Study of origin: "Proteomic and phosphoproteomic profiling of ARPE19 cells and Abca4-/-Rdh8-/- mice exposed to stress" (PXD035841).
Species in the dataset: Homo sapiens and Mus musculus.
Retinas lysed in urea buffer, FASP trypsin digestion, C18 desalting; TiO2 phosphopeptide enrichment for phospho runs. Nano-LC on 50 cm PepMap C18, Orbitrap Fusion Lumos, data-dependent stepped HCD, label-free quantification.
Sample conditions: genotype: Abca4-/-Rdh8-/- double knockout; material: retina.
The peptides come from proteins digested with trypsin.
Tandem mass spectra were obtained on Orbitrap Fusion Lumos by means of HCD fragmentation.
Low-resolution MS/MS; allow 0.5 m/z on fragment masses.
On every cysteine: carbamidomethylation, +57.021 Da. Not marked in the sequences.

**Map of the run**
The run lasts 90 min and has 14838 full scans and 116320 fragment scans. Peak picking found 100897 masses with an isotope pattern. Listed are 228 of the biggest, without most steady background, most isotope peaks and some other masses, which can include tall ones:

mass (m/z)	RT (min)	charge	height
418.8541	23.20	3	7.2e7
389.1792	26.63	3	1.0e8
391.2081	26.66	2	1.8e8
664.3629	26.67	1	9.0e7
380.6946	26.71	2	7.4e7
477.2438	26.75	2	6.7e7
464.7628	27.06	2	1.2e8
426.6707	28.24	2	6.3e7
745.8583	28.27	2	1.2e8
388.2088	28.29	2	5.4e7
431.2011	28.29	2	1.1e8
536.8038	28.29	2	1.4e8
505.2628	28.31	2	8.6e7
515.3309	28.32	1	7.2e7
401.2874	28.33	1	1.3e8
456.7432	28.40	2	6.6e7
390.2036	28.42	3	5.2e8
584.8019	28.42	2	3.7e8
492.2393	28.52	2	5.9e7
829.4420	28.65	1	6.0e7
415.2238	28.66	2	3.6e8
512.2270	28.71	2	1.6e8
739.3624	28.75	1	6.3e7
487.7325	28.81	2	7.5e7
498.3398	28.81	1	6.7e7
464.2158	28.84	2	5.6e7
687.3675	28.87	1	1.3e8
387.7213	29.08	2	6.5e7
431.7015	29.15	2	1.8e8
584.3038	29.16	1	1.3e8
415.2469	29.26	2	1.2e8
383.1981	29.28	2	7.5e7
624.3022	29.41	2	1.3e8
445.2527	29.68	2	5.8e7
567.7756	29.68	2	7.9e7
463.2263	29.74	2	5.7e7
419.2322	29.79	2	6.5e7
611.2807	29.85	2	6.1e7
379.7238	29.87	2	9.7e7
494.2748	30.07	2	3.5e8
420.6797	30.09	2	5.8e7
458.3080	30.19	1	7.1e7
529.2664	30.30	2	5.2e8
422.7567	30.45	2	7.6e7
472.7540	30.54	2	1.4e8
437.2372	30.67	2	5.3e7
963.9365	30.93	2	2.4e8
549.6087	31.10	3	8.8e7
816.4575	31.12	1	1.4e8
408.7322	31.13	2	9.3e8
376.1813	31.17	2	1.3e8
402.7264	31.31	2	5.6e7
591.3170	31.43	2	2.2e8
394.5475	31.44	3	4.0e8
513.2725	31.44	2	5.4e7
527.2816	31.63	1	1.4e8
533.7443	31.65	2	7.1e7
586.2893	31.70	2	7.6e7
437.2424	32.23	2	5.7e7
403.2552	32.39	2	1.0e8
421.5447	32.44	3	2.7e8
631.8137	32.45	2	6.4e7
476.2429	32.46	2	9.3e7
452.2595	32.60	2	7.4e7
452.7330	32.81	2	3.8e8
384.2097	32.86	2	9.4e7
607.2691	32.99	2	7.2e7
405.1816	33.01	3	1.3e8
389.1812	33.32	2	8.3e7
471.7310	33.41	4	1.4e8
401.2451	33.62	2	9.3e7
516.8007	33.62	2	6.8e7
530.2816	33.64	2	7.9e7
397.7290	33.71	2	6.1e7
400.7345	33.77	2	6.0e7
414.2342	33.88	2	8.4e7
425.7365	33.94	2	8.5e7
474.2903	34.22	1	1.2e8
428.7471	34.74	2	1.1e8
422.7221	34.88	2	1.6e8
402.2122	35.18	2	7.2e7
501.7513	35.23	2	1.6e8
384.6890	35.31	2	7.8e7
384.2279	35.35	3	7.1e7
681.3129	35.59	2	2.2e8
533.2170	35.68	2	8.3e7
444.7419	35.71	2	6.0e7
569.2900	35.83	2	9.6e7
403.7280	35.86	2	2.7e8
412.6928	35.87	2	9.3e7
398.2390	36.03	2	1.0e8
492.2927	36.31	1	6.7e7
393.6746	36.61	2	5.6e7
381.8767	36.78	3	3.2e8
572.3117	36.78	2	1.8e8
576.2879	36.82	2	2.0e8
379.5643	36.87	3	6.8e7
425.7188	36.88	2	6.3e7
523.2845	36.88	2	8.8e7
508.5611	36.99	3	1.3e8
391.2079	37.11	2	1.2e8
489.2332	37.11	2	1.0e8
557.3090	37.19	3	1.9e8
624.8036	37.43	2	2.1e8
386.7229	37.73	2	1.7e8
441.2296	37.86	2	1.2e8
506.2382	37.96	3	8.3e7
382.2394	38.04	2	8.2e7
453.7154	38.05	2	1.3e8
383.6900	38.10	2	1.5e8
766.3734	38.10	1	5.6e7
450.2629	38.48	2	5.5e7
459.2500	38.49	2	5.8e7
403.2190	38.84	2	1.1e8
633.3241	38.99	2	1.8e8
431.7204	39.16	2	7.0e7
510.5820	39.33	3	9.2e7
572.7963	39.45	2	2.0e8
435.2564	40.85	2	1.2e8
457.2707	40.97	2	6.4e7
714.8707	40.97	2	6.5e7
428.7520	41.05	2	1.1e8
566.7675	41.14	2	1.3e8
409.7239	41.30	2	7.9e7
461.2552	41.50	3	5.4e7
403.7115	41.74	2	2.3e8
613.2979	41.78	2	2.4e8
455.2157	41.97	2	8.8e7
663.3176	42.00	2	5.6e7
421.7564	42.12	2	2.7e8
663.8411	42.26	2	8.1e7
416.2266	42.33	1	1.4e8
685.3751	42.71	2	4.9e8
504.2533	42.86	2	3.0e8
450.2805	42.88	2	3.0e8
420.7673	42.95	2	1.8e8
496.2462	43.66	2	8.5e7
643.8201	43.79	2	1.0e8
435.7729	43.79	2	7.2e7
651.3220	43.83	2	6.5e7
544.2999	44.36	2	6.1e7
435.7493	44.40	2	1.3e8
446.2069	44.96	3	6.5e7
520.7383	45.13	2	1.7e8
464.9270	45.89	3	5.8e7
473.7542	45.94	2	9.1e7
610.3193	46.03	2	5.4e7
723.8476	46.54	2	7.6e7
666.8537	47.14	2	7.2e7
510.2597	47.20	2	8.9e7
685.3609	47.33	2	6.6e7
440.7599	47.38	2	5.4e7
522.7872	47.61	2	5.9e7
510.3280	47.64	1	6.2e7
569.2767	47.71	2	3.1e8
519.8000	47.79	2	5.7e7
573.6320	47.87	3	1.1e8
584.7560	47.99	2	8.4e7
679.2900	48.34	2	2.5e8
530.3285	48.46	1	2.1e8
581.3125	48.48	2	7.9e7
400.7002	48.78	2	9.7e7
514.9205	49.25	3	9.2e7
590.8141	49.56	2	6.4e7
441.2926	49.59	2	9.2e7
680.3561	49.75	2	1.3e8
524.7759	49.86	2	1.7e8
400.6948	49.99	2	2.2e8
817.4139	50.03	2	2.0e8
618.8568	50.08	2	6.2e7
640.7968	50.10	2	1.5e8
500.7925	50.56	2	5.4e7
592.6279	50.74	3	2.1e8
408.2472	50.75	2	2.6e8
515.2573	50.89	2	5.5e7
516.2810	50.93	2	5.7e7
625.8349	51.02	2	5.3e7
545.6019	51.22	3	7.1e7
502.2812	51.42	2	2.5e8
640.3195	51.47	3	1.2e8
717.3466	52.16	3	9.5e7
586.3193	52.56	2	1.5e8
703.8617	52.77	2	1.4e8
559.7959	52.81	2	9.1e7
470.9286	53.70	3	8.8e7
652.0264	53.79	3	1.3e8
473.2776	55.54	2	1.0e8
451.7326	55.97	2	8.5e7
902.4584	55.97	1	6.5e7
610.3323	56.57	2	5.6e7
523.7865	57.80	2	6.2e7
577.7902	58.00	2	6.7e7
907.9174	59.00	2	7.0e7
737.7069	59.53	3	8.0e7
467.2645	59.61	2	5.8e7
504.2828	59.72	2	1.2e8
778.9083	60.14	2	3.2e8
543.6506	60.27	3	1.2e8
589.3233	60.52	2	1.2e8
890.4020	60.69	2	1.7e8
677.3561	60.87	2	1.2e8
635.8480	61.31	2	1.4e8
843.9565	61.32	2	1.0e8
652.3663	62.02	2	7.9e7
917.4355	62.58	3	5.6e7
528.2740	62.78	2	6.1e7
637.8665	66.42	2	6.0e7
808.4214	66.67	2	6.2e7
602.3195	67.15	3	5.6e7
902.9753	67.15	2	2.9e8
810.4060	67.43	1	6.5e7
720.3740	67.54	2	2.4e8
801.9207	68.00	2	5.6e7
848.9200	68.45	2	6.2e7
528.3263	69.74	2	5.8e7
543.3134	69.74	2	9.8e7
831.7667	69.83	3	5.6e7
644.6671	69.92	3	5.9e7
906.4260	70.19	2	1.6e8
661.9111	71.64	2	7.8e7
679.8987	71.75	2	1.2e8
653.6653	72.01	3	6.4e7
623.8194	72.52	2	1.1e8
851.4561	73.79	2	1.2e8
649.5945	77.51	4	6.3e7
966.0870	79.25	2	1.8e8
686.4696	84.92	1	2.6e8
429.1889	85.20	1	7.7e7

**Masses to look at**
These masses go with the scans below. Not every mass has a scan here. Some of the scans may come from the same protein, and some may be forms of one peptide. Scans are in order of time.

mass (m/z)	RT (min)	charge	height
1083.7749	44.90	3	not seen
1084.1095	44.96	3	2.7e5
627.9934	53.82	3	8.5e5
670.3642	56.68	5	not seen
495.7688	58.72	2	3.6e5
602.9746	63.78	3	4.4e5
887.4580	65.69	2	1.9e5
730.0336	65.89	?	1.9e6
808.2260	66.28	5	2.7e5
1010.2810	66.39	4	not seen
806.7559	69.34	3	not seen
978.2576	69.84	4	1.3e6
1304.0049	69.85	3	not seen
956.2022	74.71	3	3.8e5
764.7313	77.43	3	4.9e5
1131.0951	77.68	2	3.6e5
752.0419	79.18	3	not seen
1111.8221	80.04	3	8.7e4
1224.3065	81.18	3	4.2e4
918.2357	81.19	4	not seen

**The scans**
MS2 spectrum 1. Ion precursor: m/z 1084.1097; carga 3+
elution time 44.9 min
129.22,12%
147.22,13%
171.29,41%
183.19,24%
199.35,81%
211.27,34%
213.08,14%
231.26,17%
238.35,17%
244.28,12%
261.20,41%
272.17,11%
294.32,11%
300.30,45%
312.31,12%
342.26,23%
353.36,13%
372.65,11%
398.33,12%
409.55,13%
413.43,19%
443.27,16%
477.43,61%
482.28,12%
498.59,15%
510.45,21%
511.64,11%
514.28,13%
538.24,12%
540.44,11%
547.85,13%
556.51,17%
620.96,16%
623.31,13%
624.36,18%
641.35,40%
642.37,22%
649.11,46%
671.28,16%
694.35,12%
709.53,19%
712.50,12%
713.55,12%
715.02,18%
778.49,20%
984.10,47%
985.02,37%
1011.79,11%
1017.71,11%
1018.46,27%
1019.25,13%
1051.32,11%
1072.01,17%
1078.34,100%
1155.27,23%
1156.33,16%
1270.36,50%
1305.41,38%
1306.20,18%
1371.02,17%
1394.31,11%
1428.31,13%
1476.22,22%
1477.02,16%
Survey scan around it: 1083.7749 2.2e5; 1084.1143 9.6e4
Match: TPTPLMAN[+0.9840]DSTETSEAGEEEEDHEGDSENK
Confidence in the match: low
Other possibilities: TPTPLMANDSTETSEAGEEEEDHEGDSENK picked at isotope +1 (very low)
Source protein: Synaptic vesicle membrane protein VAT-1 homolog-like (Vat1l, Q80TB8), if the peptide is right
Fragment assignments (best match): 129.22 [y(1)-H2O]; 147.22 [y(1)]; 171.29 [a(2)]; 199.35 [b(2)]; 244.28 [y(2)-NH3]; 261.20 [y(2)]; 272.17 [a(3)]; 300.30 [b(3)]; 477.43 [y(4)]; 510.45 [b(5)]; 641.35 [b(6)]; 642.37 [b(6) 13C]; 649.11 [y(6)]; 709.53 [y(12)^2+]; 712.50 [b(7)]; 778.49 [y(7)]; 1018.46 [y(28)^3+]; 1078.34 [prec-H2O^3+]; 1155.27 [y(21)^2+]; 1270.36 [y(23)^2+]; 1305.41 [y(24)^2+]; 1371.02 [y(25)^2+]; 1476.22 [y(27)^2+]

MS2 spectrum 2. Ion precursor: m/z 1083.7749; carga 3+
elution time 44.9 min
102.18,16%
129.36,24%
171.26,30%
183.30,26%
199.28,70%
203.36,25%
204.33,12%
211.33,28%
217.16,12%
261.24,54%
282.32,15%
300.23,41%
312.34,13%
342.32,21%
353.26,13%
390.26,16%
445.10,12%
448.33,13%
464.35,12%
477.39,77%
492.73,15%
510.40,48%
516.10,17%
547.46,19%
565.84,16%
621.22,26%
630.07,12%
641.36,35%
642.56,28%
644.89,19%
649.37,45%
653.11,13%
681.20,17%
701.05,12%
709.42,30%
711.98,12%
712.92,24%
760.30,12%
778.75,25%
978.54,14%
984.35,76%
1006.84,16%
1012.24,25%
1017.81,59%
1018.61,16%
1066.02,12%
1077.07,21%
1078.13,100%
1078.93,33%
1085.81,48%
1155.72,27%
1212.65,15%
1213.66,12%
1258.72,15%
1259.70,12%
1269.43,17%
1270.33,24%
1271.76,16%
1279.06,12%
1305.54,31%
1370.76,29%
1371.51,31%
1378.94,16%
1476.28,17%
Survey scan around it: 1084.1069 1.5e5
Match: TPTPLMANDSTETSEAGEEEEDHEGDSENK
Confidence in the match: high
Source protein: Synaptic vesicle membrane protein VAT-1 homolog-like (Vat1l, Q80TB8)
Fragment assignments: 171.26 [a(2)]; 199.28 [b(2)]; 261.24 [y(2)]; 282.32 [b(3)-H2O]; 300.23 [b(3)]; 390.26 [y(3)]; 477.39 [y(4)]; 510.40 [b(5)]; 630.07 [b(12)^2+]; 641.36 [b(6)]; 644.89 [y(11)^2+]; 649.37 [y(6)]; 709.42 [y(12)^2+]; 984.35 [y(27)^3+]; 1017.81 [y(28)^3+]; 1078.13 [prec-H2O^3+]; 1212.65 [y(22)^2+]; 1258.72 [b(12)]; 1259.70 [b(12) 13C]; 1269.43 [y(23)^2+]; 1370.76 [y(25)^2+]

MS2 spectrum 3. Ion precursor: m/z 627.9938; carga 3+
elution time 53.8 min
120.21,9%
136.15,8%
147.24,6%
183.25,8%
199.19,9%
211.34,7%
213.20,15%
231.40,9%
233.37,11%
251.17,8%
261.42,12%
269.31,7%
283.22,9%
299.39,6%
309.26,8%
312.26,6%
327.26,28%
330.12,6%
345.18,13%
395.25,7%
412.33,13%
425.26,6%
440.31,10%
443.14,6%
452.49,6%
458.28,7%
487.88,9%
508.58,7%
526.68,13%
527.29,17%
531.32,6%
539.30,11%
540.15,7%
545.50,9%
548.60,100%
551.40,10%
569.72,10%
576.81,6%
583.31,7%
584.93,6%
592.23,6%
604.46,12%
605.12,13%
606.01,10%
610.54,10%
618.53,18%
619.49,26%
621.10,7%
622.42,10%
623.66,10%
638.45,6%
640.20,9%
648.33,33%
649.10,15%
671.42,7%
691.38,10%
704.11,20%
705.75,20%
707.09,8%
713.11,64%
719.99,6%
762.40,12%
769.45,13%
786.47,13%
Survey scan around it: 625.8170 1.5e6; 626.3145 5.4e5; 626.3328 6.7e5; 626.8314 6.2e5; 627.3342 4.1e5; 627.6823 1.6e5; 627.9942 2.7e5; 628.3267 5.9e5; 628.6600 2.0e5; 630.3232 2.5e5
Match: ETNLESLPLVDTHSK[+43.0058]R
Confidence in the match: low
Source protein: Vimentin (Vim, P20152), if the peptide is right
Fragment assignments: 345.18 [b(3)]; 440.31 [b(4)-H2O]; 458.28 [b(4)]; 548.60 [y(9)^2+ or b(10)^2+]; 605.12 [y(10)^2+]; 648.33 [y(11)^2+]; 671.42 [y(5)]; 713.11 [y(12)^2+]; 786.47 [y(6)]

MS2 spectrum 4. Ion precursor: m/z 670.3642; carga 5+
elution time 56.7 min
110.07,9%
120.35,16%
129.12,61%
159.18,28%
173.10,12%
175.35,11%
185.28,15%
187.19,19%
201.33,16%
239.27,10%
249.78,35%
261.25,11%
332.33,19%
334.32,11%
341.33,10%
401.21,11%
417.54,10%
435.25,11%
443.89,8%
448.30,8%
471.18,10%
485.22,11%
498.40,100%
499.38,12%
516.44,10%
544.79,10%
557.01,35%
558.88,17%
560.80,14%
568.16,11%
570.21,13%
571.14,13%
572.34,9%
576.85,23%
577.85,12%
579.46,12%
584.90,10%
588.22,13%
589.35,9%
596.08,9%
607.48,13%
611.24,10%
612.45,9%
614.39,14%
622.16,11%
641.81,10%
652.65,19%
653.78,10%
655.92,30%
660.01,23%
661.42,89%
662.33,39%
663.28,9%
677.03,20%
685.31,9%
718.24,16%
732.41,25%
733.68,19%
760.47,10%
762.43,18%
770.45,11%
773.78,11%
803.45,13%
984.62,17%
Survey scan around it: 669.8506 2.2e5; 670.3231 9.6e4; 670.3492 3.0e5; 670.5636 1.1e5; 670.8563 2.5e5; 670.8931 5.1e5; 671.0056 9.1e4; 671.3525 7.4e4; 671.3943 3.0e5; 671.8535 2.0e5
Match: LGFNKPIPKPPDLQPGASNHGISLQEIPPER picked at isotope +1
Confidence in the match: very low
Source protein: Retinal guanylyl cyclase 1 (Gucy2e, P52785), if the peptide is right
Fragment assignments: 110.07 [H immonium]; 201.33 [y(3)^2+]; 249.78 [y(4)^2+]; 401.21 [y(3)]; 498.40 [y(4)]; 499.38 [y(4) 13C]; 611.24 [y(5)]; 770.45 [b(7)]

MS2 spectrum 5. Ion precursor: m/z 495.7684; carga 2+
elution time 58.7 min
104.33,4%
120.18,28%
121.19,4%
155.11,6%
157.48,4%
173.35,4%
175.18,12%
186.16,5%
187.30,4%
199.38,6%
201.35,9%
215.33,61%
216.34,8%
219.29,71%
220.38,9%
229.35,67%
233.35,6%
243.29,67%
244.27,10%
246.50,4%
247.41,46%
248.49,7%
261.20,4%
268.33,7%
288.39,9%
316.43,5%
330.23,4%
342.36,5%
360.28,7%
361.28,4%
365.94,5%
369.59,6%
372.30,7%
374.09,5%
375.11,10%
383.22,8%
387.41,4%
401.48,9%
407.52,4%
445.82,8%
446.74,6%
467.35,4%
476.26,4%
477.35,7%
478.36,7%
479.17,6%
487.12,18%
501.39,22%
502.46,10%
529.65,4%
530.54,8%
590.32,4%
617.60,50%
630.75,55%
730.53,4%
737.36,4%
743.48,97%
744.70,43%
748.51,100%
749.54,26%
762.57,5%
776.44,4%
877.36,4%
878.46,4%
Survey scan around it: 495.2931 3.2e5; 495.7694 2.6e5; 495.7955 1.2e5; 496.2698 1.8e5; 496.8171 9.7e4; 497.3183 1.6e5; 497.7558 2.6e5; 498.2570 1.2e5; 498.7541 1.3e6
Match: LEMSELLR
Confidence in the match: high
Source protein: Sterile alpha motif domain-containing protein 11 (Samd11, Q1RNF8)
Fragment assignments: 104.33 [M immonium]; 175.18 [y(1)]; 215.33 [a(2)]; 243.29 [b(2)]; 288.39 [y(2)]; 375.11 [y(6)^2+]; 401.48 [y(3)]; 487.12 [prec-H2O^2+]; 530.54 [y(4)]; 590.32 [b(5)]; 617.60 [y(5)]; 730.53 [y(6)-H2O]; 748.51 [y(6)]; 749.54 [y(6) 13C]

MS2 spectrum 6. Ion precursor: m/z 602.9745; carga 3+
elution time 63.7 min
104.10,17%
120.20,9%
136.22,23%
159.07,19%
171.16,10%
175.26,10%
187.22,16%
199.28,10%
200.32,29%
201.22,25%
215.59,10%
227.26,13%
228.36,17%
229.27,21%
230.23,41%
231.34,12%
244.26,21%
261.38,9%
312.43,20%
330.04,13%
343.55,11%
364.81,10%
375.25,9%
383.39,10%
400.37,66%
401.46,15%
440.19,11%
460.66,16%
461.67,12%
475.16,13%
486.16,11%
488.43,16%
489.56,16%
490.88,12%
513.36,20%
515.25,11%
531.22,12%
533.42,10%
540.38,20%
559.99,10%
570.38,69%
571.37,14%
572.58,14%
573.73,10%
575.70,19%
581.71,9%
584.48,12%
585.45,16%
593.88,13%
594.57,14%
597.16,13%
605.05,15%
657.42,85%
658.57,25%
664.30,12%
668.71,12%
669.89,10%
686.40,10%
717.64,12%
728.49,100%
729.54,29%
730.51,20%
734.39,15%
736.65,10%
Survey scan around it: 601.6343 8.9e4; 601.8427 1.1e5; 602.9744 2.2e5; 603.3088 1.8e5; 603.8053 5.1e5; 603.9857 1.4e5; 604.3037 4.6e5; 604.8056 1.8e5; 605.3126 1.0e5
Match: VETIGDAYMVASGLPQR
Confidence in the match: high
Source protein: Retinal guanylyl cyclase 1 (Gucy2e, P52785) (or a close relative)
Fragment assignments: 104.10 [M immonium]; 136.22 [Y immonium]; 175.26 [y(1)]; 229.27 [b(2)]; 400.37 [y(3)]; 401.46 [y(3) 13C]; 490.88 [b(9)^2+]; 513.36 [y(4)]; 540.38 [b(10)^2+]; 570.38 [y(5)]; 571.37 [y(5) 13C]; 657.42 [y(6)]; 658.57 [y(6) 13C]; 686.40 [b(7)]; 728.49 [y(7)]; 729.54 [y(7) 13C]

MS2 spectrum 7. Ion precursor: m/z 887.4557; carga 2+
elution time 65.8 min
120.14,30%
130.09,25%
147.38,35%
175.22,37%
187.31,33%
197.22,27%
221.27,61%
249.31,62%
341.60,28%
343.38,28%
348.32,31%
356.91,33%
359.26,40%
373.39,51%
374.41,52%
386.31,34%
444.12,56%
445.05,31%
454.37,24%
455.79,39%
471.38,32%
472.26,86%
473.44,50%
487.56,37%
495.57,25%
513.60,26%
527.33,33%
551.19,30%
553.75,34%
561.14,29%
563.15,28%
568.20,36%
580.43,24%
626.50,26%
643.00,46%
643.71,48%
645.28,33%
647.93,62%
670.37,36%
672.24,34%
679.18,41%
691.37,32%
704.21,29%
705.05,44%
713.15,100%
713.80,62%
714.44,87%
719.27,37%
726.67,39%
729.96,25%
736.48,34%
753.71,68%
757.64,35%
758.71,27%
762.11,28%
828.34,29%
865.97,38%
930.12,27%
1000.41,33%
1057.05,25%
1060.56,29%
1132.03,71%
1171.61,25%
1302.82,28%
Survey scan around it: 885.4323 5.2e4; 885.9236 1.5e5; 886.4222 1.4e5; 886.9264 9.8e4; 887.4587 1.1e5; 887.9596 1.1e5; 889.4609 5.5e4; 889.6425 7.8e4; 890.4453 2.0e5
Match: GLSDVK[+43.0058]MATDPENIIK
Confidence in the match: fairly high
Source protein: Synaptophysin (Syp, Q62277)
Fragment assignments: 147.38 [y(1)]; 373.39 [b(4) or y(3)]; 454.37 [b(5)-H2O]; 472.26 [b(5)]; 487.56 [y(4)]; 626.50 [b(6)-NH3]; 643.71 [b(6)]; 713.80 [y(6)]; 757.64 [b(7)-NH3]; 1132.03 [y(10)]; 1302.82 [y(11)]

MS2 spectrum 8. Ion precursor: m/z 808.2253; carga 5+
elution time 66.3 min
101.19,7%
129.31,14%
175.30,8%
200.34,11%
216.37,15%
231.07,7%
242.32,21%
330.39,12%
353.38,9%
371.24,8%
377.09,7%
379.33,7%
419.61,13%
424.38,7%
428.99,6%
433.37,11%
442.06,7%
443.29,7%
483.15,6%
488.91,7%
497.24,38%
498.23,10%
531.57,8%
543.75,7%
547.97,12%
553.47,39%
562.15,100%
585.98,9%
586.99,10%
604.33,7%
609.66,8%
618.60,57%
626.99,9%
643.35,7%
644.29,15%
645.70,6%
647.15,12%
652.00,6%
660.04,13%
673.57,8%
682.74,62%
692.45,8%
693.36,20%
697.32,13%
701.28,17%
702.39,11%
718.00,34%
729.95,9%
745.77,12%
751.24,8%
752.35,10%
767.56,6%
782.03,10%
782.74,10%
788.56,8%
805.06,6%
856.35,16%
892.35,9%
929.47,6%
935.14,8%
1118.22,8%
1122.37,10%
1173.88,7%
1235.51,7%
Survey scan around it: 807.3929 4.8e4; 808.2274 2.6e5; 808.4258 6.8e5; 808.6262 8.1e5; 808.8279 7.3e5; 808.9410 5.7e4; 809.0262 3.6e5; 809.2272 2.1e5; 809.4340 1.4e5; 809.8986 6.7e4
Match: KLHDEEIQELQAQIQEQHVQIDVDVSKPDLTAALR
Confidence in the match: high
Source protein: Vimentin (Vim, P20152)
Fragment assignments: 101.19 [a(1)]; 242.32 [b(2)]; 379.33 [b(3)]; 428.99 [y(8)^2+]; 433.37 [b(7)^2+]; 497.24 [b(8)^2+]; 562.15 [b(9)^2+]; 585.98 [y(11)^2+]; 618.60 [b(10)^2+]; 643.35 [y(12)^2+]; 644.29 [y(6)]; 660.04 [y(18)^3+]; 682.74 [b(11)^2+]; 718.00 [b(12)^2+]; 745.77 [y(20)^3+]; 752.35 [b(6)]; 782.03 [b(13)^2+]; 856.35 [y(8)]; 892.35 [y(24)^3+]; 1122.37 [b(9)]; 1235.51 [b(10)]

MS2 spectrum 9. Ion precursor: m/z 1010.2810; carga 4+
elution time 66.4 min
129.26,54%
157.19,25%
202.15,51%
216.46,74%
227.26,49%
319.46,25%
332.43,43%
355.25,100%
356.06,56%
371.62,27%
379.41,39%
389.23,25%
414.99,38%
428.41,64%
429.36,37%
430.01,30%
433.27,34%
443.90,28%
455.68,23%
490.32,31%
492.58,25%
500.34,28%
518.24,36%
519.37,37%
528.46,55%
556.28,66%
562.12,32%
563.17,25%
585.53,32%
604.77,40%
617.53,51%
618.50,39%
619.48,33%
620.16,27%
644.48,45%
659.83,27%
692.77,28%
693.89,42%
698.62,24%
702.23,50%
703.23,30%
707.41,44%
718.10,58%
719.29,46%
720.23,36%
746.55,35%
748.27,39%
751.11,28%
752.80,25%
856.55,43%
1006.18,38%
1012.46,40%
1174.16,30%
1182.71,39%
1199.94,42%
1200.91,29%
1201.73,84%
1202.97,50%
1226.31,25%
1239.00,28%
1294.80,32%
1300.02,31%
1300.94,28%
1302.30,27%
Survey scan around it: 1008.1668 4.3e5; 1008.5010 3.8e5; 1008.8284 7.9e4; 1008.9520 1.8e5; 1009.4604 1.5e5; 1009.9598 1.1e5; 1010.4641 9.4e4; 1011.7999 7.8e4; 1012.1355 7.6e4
Match: KLHDEEIQELQAQIQEQHVQIDVDVSKPDLTAALR picked at isotope +1
Confidence in the match: fairly high
Source protein: Vimentin (Vim, P20152)
Fragment assignments: 157.19 [y(1)-H2O]; 379.41 [b(3)]; 430.01 [y(4)]; 433.27 [b(7)^2+]; 562.12 [b(9)^2+]; 644.48 [y(6)]; 659.83 [y(18)^3+]; 692.77 [y(13)^2+]; 718.10 [b(12)^2+]; 856.55 [y(8)]; 1302.30 [y(23)^2+]

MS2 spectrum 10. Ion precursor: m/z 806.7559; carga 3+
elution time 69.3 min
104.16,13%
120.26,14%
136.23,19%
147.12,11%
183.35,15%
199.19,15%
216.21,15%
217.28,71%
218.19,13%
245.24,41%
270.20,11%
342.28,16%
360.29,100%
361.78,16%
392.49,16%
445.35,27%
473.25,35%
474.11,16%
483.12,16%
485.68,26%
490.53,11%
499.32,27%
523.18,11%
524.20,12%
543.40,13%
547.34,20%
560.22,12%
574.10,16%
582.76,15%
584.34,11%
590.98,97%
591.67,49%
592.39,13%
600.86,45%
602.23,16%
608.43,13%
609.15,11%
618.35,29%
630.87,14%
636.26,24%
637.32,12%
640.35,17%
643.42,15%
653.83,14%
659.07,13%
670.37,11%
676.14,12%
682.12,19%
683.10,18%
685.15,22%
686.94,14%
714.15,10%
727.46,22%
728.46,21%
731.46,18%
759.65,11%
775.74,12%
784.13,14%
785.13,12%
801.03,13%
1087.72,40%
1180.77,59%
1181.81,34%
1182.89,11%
Match: MLDLYSQISSVPIGYNHPALAK picked at isotope +1
Confidence in the match: medium
Other possibilities: MLDLYSQ[+0.9840]ISSVPIGYNHPALAK (very low)
Source protein: 4-aminobutyrate aminotransferase, mitochondrial (Abat, P61922)
Fragment assignments (best match): 136.23 [Y immonium]; 147.12 [y(1)]; 217.28 [a(2)]; 245.24 [b(2)]; 360.29 [b(3)]; 473.25 [b(4)]; 499.32 [y(5)]; 523.18 [y(15)^3+]; 590.98 [y(11)^2+]; 618.35 [b(5)-H2O or y(6)-H2O]; 636.26 [b(5) or y(6)]; 640.35 [y(12)^2+]; 659.07 [b(12)-H2O^2+]; 686.94 [y(19)^3+]; 727.46 [y(14)^2+]; 784.13 [y(15)^2+]; 1180.77 [y(11)]; 1181.81 [y(11) 13C]

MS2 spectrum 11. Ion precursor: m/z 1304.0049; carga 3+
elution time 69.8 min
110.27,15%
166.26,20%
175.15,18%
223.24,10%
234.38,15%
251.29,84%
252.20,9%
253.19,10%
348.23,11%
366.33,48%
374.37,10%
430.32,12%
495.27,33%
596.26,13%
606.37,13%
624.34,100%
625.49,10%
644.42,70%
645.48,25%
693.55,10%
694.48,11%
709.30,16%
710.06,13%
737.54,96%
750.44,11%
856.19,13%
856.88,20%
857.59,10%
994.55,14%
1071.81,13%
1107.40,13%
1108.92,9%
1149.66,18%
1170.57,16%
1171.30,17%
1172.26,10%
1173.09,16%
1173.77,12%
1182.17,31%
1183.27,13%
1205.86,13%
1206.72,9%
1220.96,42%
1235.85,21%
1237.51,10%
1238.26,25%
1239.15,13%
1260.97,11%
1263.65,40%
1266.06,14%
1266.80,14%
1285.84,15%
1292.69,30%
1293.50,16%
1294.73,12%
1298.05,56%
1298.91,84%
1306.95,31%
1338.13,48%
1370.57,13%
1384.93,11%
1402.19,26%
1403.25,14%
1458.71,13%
Match: LHDEEIQELQAQIQEQ[+0.9840]HVQIDVDVSKPDLTAALR
Confidence in the match: very low
Other possibilities: LHDEEIQELQAQIQEQHVQ[+0.9840]IDVDVSKPDLTAALR (very low); LHDEEIQELQAQIQ[+0.9840]EQHVQIDVDVSKPDLTAALR (very low); LHDEEIQELQAQ[+0.9840]IQEQHVQIDVDVSKPDLTAALR (very low)
Source protein: Vimentin (Vim, P20152)
Fragment assignments (best match): 110.27 [H immonium]; 175.15 [y(1)]; 223.24 [a(2)]; 251.29 [b(2)]; 348.23 [b(3)-H2O]; 366.33 [b(3)]; 430.32 [y(4)]; 495.27 [b(4)]; 606.37 [b(5)-H2O]; 624.34 [b(5)]; 625.49 [b(5) 13C]; 644.42 [y(6)]; 645.48 [y(6) 13C]; 737.54 [b(6)]; 994.55 [b(8)]; 1071.81 [y(10)]; 1149.66 [b(19)^2+]; 1170.57 [y(11)]; 1182.17 [y(21)^2+]; 1220.96 [y(32)^3+]; 1235.85 [b(10)]; 1263.65 [b(21)^2+]; 1266.80 [y(33)^3+]; 1285.84 [y(12)]; 1298.05 [prec-H2O^3+]; 1306.95 [b(11)]; 1338.13 [y(24)^2+]; 1384.93 [y(13)]; 1402.19 [y(25)^2+]; 1458.71 [y(26)^2+]

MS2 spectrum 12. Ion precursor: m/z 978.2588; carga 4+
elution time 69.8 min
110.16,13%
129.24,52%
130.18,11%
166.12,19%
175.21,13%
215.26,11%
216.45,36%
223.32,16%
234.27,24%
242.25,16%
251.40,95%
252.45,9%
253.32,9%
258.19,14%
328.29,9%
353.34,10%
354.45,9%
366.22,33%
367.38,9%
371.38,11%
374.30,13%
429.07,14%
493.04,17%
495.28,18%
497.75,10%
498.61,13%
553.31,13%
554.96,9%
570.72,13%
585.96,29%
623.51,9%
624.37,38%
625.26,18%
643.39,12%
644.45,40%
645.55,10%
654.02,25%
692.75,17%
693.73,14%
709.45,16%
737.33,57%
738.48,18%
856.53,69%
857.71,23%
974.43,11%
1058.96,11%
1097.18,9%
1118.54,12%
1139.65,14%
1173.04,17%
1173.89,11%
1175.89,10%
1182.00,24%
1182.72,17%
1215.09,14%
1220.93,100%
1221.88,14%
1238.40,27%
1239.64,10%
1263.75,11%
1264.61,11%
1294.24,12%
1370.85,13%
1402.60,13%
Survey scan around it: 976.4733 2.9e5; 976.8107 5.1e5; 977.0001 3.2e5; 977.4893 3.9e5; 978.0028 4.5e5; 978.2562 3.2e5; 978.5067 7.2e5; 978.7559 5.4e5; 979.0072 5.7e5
Match: LHDEEIQELQAQIQEQHVQIDVDVSKPDLTAALR picked at isotope +1
Confidence in the match: low
Other possibilities: LHDEEIQELQAQIQEQ[+0.9840]HVQIDVDVSKPDLTAALR (very low); LHDEEIQELQAQIQEQHVQ[+0.9840]IDVDVSKPDLTAALR (very low); LHDEEIQELQAQIQ[+0.9840]EQHVQIDVDVSKPDLTAALR (very low)
Source protein: Vimentin (Vim, P20152), if the peptide is right
Fragment assignments (best match): 110.16 [H immonium]; 175.21 [y(1)]; 366.22 [b(3)]; 367.38 [b(3) 13C]; 493.04 [y(9)^2+]; 495.28 [b(4)]; 497.75 [b(8)^2+]; 585.96 [y(11)^2+]; 624.37 [b(5)]; 625.26 [b(5) 13C]; 643.39 [y(12)^2+]; 644.45 [y(6)]; 645.55 [y(6) 13C]; 737.33 [b(6)]; 738.48 [b(6) 13C]; 856.53 [y(8)]; 857.71 [y(8) 13C]; 1182.00 [y(21)^2+ or y(31)^3+]; 1238.40 [y(22)^2+]

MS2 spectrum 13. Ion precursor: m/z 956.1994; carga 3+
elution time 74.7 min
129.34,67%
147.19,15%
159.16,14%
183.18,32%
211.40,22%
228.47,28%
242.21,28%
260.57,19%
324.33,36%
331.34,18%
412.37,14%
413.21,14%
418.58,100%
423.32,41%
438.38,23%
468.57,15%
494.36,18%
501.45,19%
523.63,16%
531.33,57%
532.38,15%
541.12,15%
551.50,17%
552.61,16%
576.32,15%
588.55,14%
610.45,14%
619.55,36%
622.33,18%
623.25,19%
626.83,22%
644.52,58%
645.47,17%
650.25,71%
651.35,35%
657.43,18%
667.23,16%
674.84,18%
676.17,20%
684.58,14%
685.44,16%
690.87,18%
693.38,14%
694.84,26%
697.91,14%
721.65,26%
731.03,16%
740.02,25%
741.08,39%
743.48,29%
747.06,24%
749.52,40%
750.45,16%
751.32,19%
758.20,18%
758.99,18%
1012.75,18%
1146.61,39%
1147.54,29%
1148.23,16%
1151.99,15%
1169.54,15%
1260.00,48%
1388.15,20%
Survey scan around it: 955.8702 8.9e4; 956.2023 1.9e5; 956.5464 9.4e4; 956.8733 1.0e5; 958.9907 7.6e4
Match: KVPILVAQ[+0.9840]EGDSLQQLNDSSVIISALK
Confidence in the match: very low
Other possibilities: KVPILVAQEGDSLQQLNDSSVIISALK picked at isotope +1 (very low); KVPILVAQEGDSLQQ[+0.9840]LNDSSVIISALK (very low); KVPILVAQEGDSLQ[+0.9840]QLNDSSVIISALK (very low)
Source protein: Prostaglandin E synthase 2 (Ptges2, Q8BWM0)
Fragment assignments (best match): 147.19 [y(1)]; 242.21 [y(2)-H2O]; 331.34 [y(3)]; 418.58 [y(4)]; 438.38 [b(4)]; 531.33 [y(5)]; 532.38 [y(5) 13C]; 551.50 [b(5)]; 576.32 [b(11)^2+]; 644.52 [y(6)]; 645.47 [y(6) 13C]; 694.84 [y(13)^2+]; 721.65 [b(7)]; 743.48 [y(7)]; 749.52 [y(14)-H2O^2+]; 1146.61 [y(11)]; 1147.54 [y(11) 13C]; 1260.00 [y(12) or b(24)-H2O^2+]

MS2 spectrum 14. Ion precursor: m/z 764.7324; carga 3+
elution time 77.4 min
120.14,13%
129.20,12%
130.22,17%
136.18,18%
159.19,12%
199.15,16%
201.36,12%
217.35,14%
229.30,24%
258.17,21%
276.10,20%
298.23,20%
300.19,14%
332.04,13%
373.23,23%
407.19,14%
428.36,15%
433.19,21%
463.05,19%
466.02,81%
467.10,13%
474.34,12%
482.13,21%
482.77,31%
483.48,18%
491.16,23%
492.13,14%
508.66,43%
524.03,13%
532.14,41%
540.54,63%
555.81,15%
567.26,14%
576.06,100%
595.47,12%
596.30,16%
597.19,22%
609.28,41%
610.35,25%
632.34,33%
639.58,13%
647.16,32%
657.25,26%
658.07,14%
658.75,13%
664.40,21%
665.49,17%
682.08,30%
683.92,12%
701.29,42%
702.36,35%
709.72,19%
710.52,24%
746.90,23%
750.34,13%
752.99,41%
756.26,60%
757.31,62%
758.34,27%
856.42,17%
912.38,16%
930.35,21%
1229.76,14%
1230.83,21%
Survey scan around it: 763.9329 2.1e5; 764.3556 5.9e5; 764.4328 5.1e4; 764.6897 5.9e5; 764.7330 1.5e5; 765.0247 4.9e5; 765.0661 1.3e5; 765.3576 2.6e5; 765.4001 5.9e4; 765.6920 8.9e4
Match: PAELLAQEAGVALVPWGCPGTR
Confidence in the match: very low
Source protein: Retinal guanylyl cyclase 1 (Gucy2e, P52785), if the peptide is right
Fragment assignments: 159.19 [W immonium]; 258.17 [y(2)-H2O]; 276.10 [y(2)]; 298.23 [b(3)]; 466.02 [y(8)^2+]; 540.54 [b(11)^2+]; 576.06 [b(12)^2+]; 595.47 [b(6)]; 632.34 [b(13)^2+]; 647.16 [y(6)]; 657.25 [y(12)^2+]; 682.08 [b(14)^2+]; 912.38 [y(8)-H2O]; 930.35 [y(8)]

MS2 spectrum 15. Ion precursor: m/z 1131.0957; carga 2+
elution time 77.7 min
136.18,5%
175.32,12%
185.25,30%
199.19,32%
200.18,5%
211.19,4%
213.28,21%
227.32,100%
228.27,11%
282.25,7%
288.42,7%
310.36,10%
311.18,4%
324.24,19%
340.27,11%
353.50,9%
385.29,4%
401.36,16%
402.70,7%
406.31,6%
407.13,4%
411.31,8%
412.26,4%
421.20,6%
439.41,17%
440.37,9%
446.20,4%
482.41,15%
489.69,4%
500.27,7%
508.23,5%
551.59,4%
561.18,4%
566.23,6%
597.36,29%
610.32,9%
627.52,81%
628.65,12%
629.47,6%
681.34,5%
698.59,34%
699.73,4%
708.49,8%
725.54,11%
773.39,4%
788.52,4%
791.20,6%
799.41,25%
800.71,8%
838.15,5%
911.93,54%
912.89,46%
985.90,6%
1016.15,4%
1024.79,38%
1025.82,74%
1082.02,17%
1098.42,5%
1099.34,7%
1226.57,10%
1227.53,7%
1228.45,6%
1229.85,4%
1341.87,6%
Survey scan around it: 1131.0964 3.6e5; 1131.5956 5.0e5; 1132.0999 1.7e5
Match: VLPEPPSAEDQLWTAPELLR
Confidence in the match: high
Source protein: Retinal guanylyl cyclase 1 (Gucy2e, P52785)
Fragment assignments: 175.32 [y(1)]; 185.25 [a(2)]; 213.28 [b(2)]; 282.25 [a(3)]; 288.42 [y(2)]; 310.36 [b(3)]; 401.36 [y(3)]; 411.31 [a(4)]; 439.41 [b(4)]; 627.52 [y(5)]; 628.65 [y(5) 13C]; 698.59 [y(6)]; 699.73 [y(6) 13C]; 799.41 [y(7)]; 911.93 [y(16)^2+]; 1016.15 [y(18)-H2O^2+]; 1082.02 [y(19)^2+]; 1341.87 [y(11)]

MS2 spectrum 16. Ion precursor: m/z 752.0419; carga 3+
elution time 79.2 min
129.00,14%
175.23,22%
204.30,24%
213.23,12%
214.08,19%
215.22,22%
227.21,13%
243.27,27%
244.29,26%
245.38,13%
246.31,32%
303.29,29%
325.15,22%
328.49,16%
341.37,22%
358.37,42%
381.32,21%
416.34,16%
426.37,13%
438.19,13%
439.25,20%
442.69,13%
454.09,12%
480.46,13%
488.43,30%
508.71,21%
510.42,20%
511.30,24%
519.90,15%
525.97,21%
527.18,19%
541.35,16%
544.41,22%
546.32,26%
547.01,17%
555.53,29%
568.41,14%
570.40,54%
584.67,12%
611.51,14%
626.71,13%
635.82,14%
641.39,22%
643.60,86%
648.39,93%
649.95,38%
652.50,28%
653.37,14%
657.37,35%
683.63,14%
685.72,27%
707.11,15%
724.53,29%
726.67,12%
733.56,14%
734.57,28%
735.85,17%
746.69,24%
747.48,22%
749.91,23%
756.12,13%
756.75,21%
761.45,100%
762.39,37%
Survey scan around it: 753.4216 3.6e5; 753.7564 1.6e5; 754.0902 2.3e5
Match: LEDPDPGVQSAAVNVICELAR picked at isotope +1
Confidence in the match: very low
Other possibilities: LEDPDPGVQSAAVN[+0.9840]VICELAR (very low); LEDPDPGVQ[+0.9840]SAAVNVICELAR (very low)
Source protein: AP-3 complex subunit delta-1 (Ap3d1, O54774)
Fragment assignments (best match): 175.23 [y(1)]; 243.27 [b(2)]; 246.31 [y(2)]; 341.37 [y(3)-H2O]; 358.37 [b(3)]; 488.43 [y(4)]; 519.90 [b(10)^2+]; 555.53 [b(11)^2+]; 570.40 [b(5)]; 648.39 [y(5)]; 724.53 [b(7)]; 761.45 [y(6)]; 762.39 [y(6) 13C]

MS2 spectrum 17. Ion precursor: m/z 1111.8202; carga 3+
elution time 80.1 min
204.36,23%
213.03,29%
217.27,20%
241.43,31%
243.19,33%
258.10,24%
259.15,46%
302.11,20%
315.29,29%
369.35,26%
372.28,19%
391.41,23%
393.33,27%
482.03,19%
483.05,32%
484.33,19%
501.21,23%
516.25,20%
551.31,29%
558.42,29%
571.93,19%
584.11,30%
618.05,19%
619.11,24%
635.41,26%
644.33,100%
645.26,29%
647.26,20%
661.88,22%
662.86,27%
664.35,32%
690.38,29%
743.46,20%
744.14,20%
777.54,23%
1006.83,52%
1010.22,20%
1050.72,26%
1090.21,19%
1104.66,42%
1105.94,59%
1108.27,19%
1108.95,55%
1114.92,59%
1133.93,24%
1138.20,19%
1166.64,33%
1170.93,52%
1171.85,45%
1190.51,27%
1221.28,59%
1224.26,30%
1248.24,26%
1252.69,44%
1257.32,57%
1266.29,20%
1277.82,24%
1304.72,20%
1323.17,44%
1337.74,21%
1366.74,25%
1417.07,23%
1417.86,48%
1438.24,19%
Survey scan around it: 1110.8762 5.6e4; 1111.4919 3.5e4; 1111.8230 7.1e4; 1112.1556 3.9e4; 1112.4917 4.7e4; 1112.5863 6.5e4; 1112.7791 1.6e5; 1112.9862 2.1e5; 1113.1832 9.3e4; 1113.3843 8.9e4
Match: EELETCMVNQSPGCPDYSILSFMGAFHGR picked at isotope +1
Confidence in the match: very low
Other possibilities: EELETCMVN[+0.9840]QSPGCPDYSILSFMGAFHGR (very low); EELETCMVNQ[+0.9840]SPGCPDYSILSFMGAFHGR (very low)
Source protein: 4-aminobutyrate aminotransferase, mitochondrial (Abat, P61922), if the peptide is right
Fragment assignments (best match): 259.15 [b(2)]; 369.35 [y(3)]; 372.28 [b(3)]; 501.21 [b(4)]; 516.25 [y(4)]; 644.33 [y(6)]; 645.26 [y(6) 13C]; 743.46 [y(13)^2+ or y(20)^3+]; 1006.83 [y(18)^2+]; 1170.93 [y(21)^2+]; 1417.07 [y(25)^2+]

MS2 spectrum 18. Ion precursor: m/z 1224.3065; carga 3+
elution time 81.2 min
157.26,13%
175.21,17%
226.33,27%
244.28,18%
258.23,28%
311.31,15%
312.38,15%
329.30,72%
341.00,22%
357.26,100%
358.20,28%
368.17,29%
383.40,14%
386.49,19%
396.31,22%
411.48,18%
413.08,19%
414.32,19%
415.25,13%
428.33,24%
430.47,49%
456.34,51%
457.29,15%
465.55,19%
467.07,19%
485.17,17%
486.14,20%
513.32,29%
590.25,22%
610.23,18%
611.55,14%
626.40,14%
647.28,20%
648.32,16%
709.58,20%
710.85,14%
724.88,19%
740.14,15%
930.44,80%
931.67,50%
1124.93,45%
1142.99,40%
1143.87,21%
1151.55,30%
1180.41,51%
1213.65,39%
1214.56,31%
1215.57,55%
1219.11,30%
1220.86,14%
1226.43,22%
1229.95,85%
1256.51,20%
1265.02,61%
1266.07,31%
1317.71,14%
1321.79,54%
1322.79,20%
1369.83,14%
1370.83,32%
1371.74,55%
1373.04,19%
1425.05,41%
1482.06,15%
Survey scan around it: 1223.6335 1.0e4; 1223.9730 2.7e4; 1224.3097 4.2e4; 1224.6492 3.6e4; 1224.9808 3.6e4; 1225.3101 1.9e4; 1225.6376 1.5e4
Match: VSGLVGPVNPAACRPAELLAQ[+0.9840]EAGVALVPWGCPGTR
Confidence in the match: low
Other possibilities: VSGLVGPVNPAACRPAELLAQEAGVALVPWGCPGTR picked at isotope +1 (very low); VSGLVGPVN[+0.9840]PAACRPAELLAQEAGVALVPWGCPGTR (very low)
Source protein: Retinal guanylyl cyclase 1 (Gucy2e, P52785), if the peptide is right
Fragment assignments (best match): 175.21 [y(1)]; 244.28 [b(3)]; 258.23 [y(2)-H2O]; 329.30 [a(4)]; 357.26 [b(4)]; 358.20 [b(4) 13C]; 428.33 [a(5)]; 430.47 [y(4)]; 456.34 [b(5)]; 457.29 [b(5) 13C]; 513.32 [b(6)]; 590.25 [y(5)]; 647.28 [y(6)]; 709.58 [b(8)]; 930.44 [y(8)]; 1151.55 [b(23)^2+]; 1180.41 [b(24)^2+]; 1213.65 [y(11)]; 1214.56 [y(11) 13C]; 1220.86 [b(25)-H2O^2+]; 1229.95 [b(25)^2+]; 1265.02 [b(26)^2+]; 1321.79 [b(27)^2+]; 1369.83 [y(13)]; 1425.05 [y(27)^2+]; 1482.06 [y(28)^2+]

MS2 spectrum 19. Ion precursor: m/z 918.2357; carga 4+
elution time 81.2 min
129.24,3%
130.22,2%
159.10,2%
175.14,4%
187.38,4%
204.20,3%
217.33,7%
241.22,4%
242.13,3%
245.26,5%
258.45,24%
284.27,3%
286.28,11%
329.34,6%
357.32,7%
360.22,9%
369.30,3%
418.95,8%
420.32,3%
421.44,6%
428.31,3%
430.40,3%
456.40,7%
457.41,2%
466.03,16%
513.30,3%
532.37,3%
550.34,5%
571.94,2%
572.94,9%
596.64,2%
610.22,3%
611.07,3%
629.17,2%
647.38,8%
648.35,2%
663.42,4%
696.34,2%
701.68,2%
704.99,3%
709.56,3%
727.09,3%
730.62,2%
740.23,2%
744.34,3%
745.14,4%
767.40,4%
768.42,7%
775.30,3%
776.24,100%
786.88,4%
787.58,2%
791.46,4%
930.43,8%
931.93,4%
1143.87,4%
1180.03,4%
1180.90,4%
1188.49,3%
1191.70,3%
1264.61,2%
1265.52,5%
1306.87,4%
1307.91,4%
Match: VSGLVGPVNPAACRPAELLAQEAGVALVPWGCPGTR
Confidence in the match: fairly high
Source protein: Retinal guanylyl cyclase 1 (Gucy2e, P52785)
Fragment assignments: 175.14 [y(1)]; 187.38 [b(2)]; 357.32 [b(4)]; 430.40 [y(4)]; 456.40 [b(5)]; 457.41 [b(5) 13C]; 466.03 [y(8)^2+]; 513.30 [b(6)]; 647.38 [y(6)]; 648.35 [y(6) 13C]; 709.56 [b(8)]; 930.43 [y(8)]

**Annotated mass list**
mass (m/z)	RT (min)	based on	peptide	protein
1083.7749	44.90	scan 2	TPTPLMANDSTETSEAGEEEEDHEGDSENK	Vat1l
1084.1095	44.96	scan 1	TPTPLMAN[+0.9840]DSTETSEAGEEEEDHEGDSENK (only a guess)	Vat1l, if the peptide is right
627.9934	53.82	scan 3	ETNLESLPLVDTHSK[+43.0058]R (uncertain)	Vim, if the peptide is right
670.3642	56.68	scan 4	LGFNKPIPKPPDLQPGASNHGISLQEIPPER picked at isotope +1 (only a guess)	Gucy2e, if the peptide is right
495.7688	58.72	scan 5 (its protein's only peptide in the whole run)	LEMSELLR	Samd11 (rests on one peptide)
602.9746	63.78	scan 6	VETIGDAYMVASGLPQR	Gucy2e (or a close relative)
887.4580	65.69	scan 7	GLSDVK[+43.0058]MATDPENIIK	Syp
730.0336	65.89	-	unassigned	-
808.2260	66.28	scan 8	KLHDEEIQELQAQIQEQHVQIDVDVSKPDLTAALR	Vim
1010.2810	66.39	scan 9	KLHDEEIQELQAQIQEQHVQIDVDVSKPDLTAALR picked at isotope +1	Vim
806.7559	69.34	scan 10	MLDLYSQISSVPIGYNHPALAK picked at isotope +1 (uncertain)	Abat
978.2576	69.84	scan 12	LHDEEIQELQAQIQEQHVQIDVDVSKPDLTAALR picked at isotope +1 (uncertain)	Vim, if the peptide is right
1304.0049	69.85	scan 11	LHDEEIQELQAQIQEQ[+0.9840]HVQIDVDVSKPDLTAALR (site uncertain)	Vim
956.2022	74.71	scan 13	KVPILVAQ[+0.9840]EGDSLQQLNDSSVIISALK (modification uncertain)	Ptges2
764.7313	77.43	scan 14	PAELLAQEAGVALVPWGCPGTR (only a guess)	Gucy2e, if the peptide is right
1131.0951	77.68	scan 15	VLPEPPSAEDQLWTAPELLR	Gucy2e
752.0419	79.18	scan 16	LEDPDPGVQSAAVNVICELAR picked at isotope +1 (modification uncertain)	Ap3d1
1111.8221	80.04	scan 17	EELETCMVNQSPGCPDYSILSFMGAFHGR picked at isotope +1 (only a guess)	Abat, if the peptide is right
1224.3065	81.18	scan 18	VSGLVGPVNPAACRPAELLAQ[+0.9840]EAGVALVPWGCPGTR (only a guess)	Gucy2e, if the peptide is right
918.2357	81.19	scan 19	VSGLVGPVNPAACRPAELLAQEAGVALVPWGCPGTR	Gucy2e

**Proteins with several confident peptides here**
- Scans 6, 15 and 19: 3 peptides of Retinal guanylyl cyclase 1 (Gucy2e, P52785). These scans cover residues 124-159, 699-718 and 927-943 of its 1108 residues. 1 of the peptides could also come from a close relative. Scans 4, 14 and 18 may belong here too.
- Scans 8, 9 and 11: 2 peptides of Vimentin (Vim, P20152). These scans cover residues 236-270 of its 466 residues. Scans 3 and 12 may belong here too.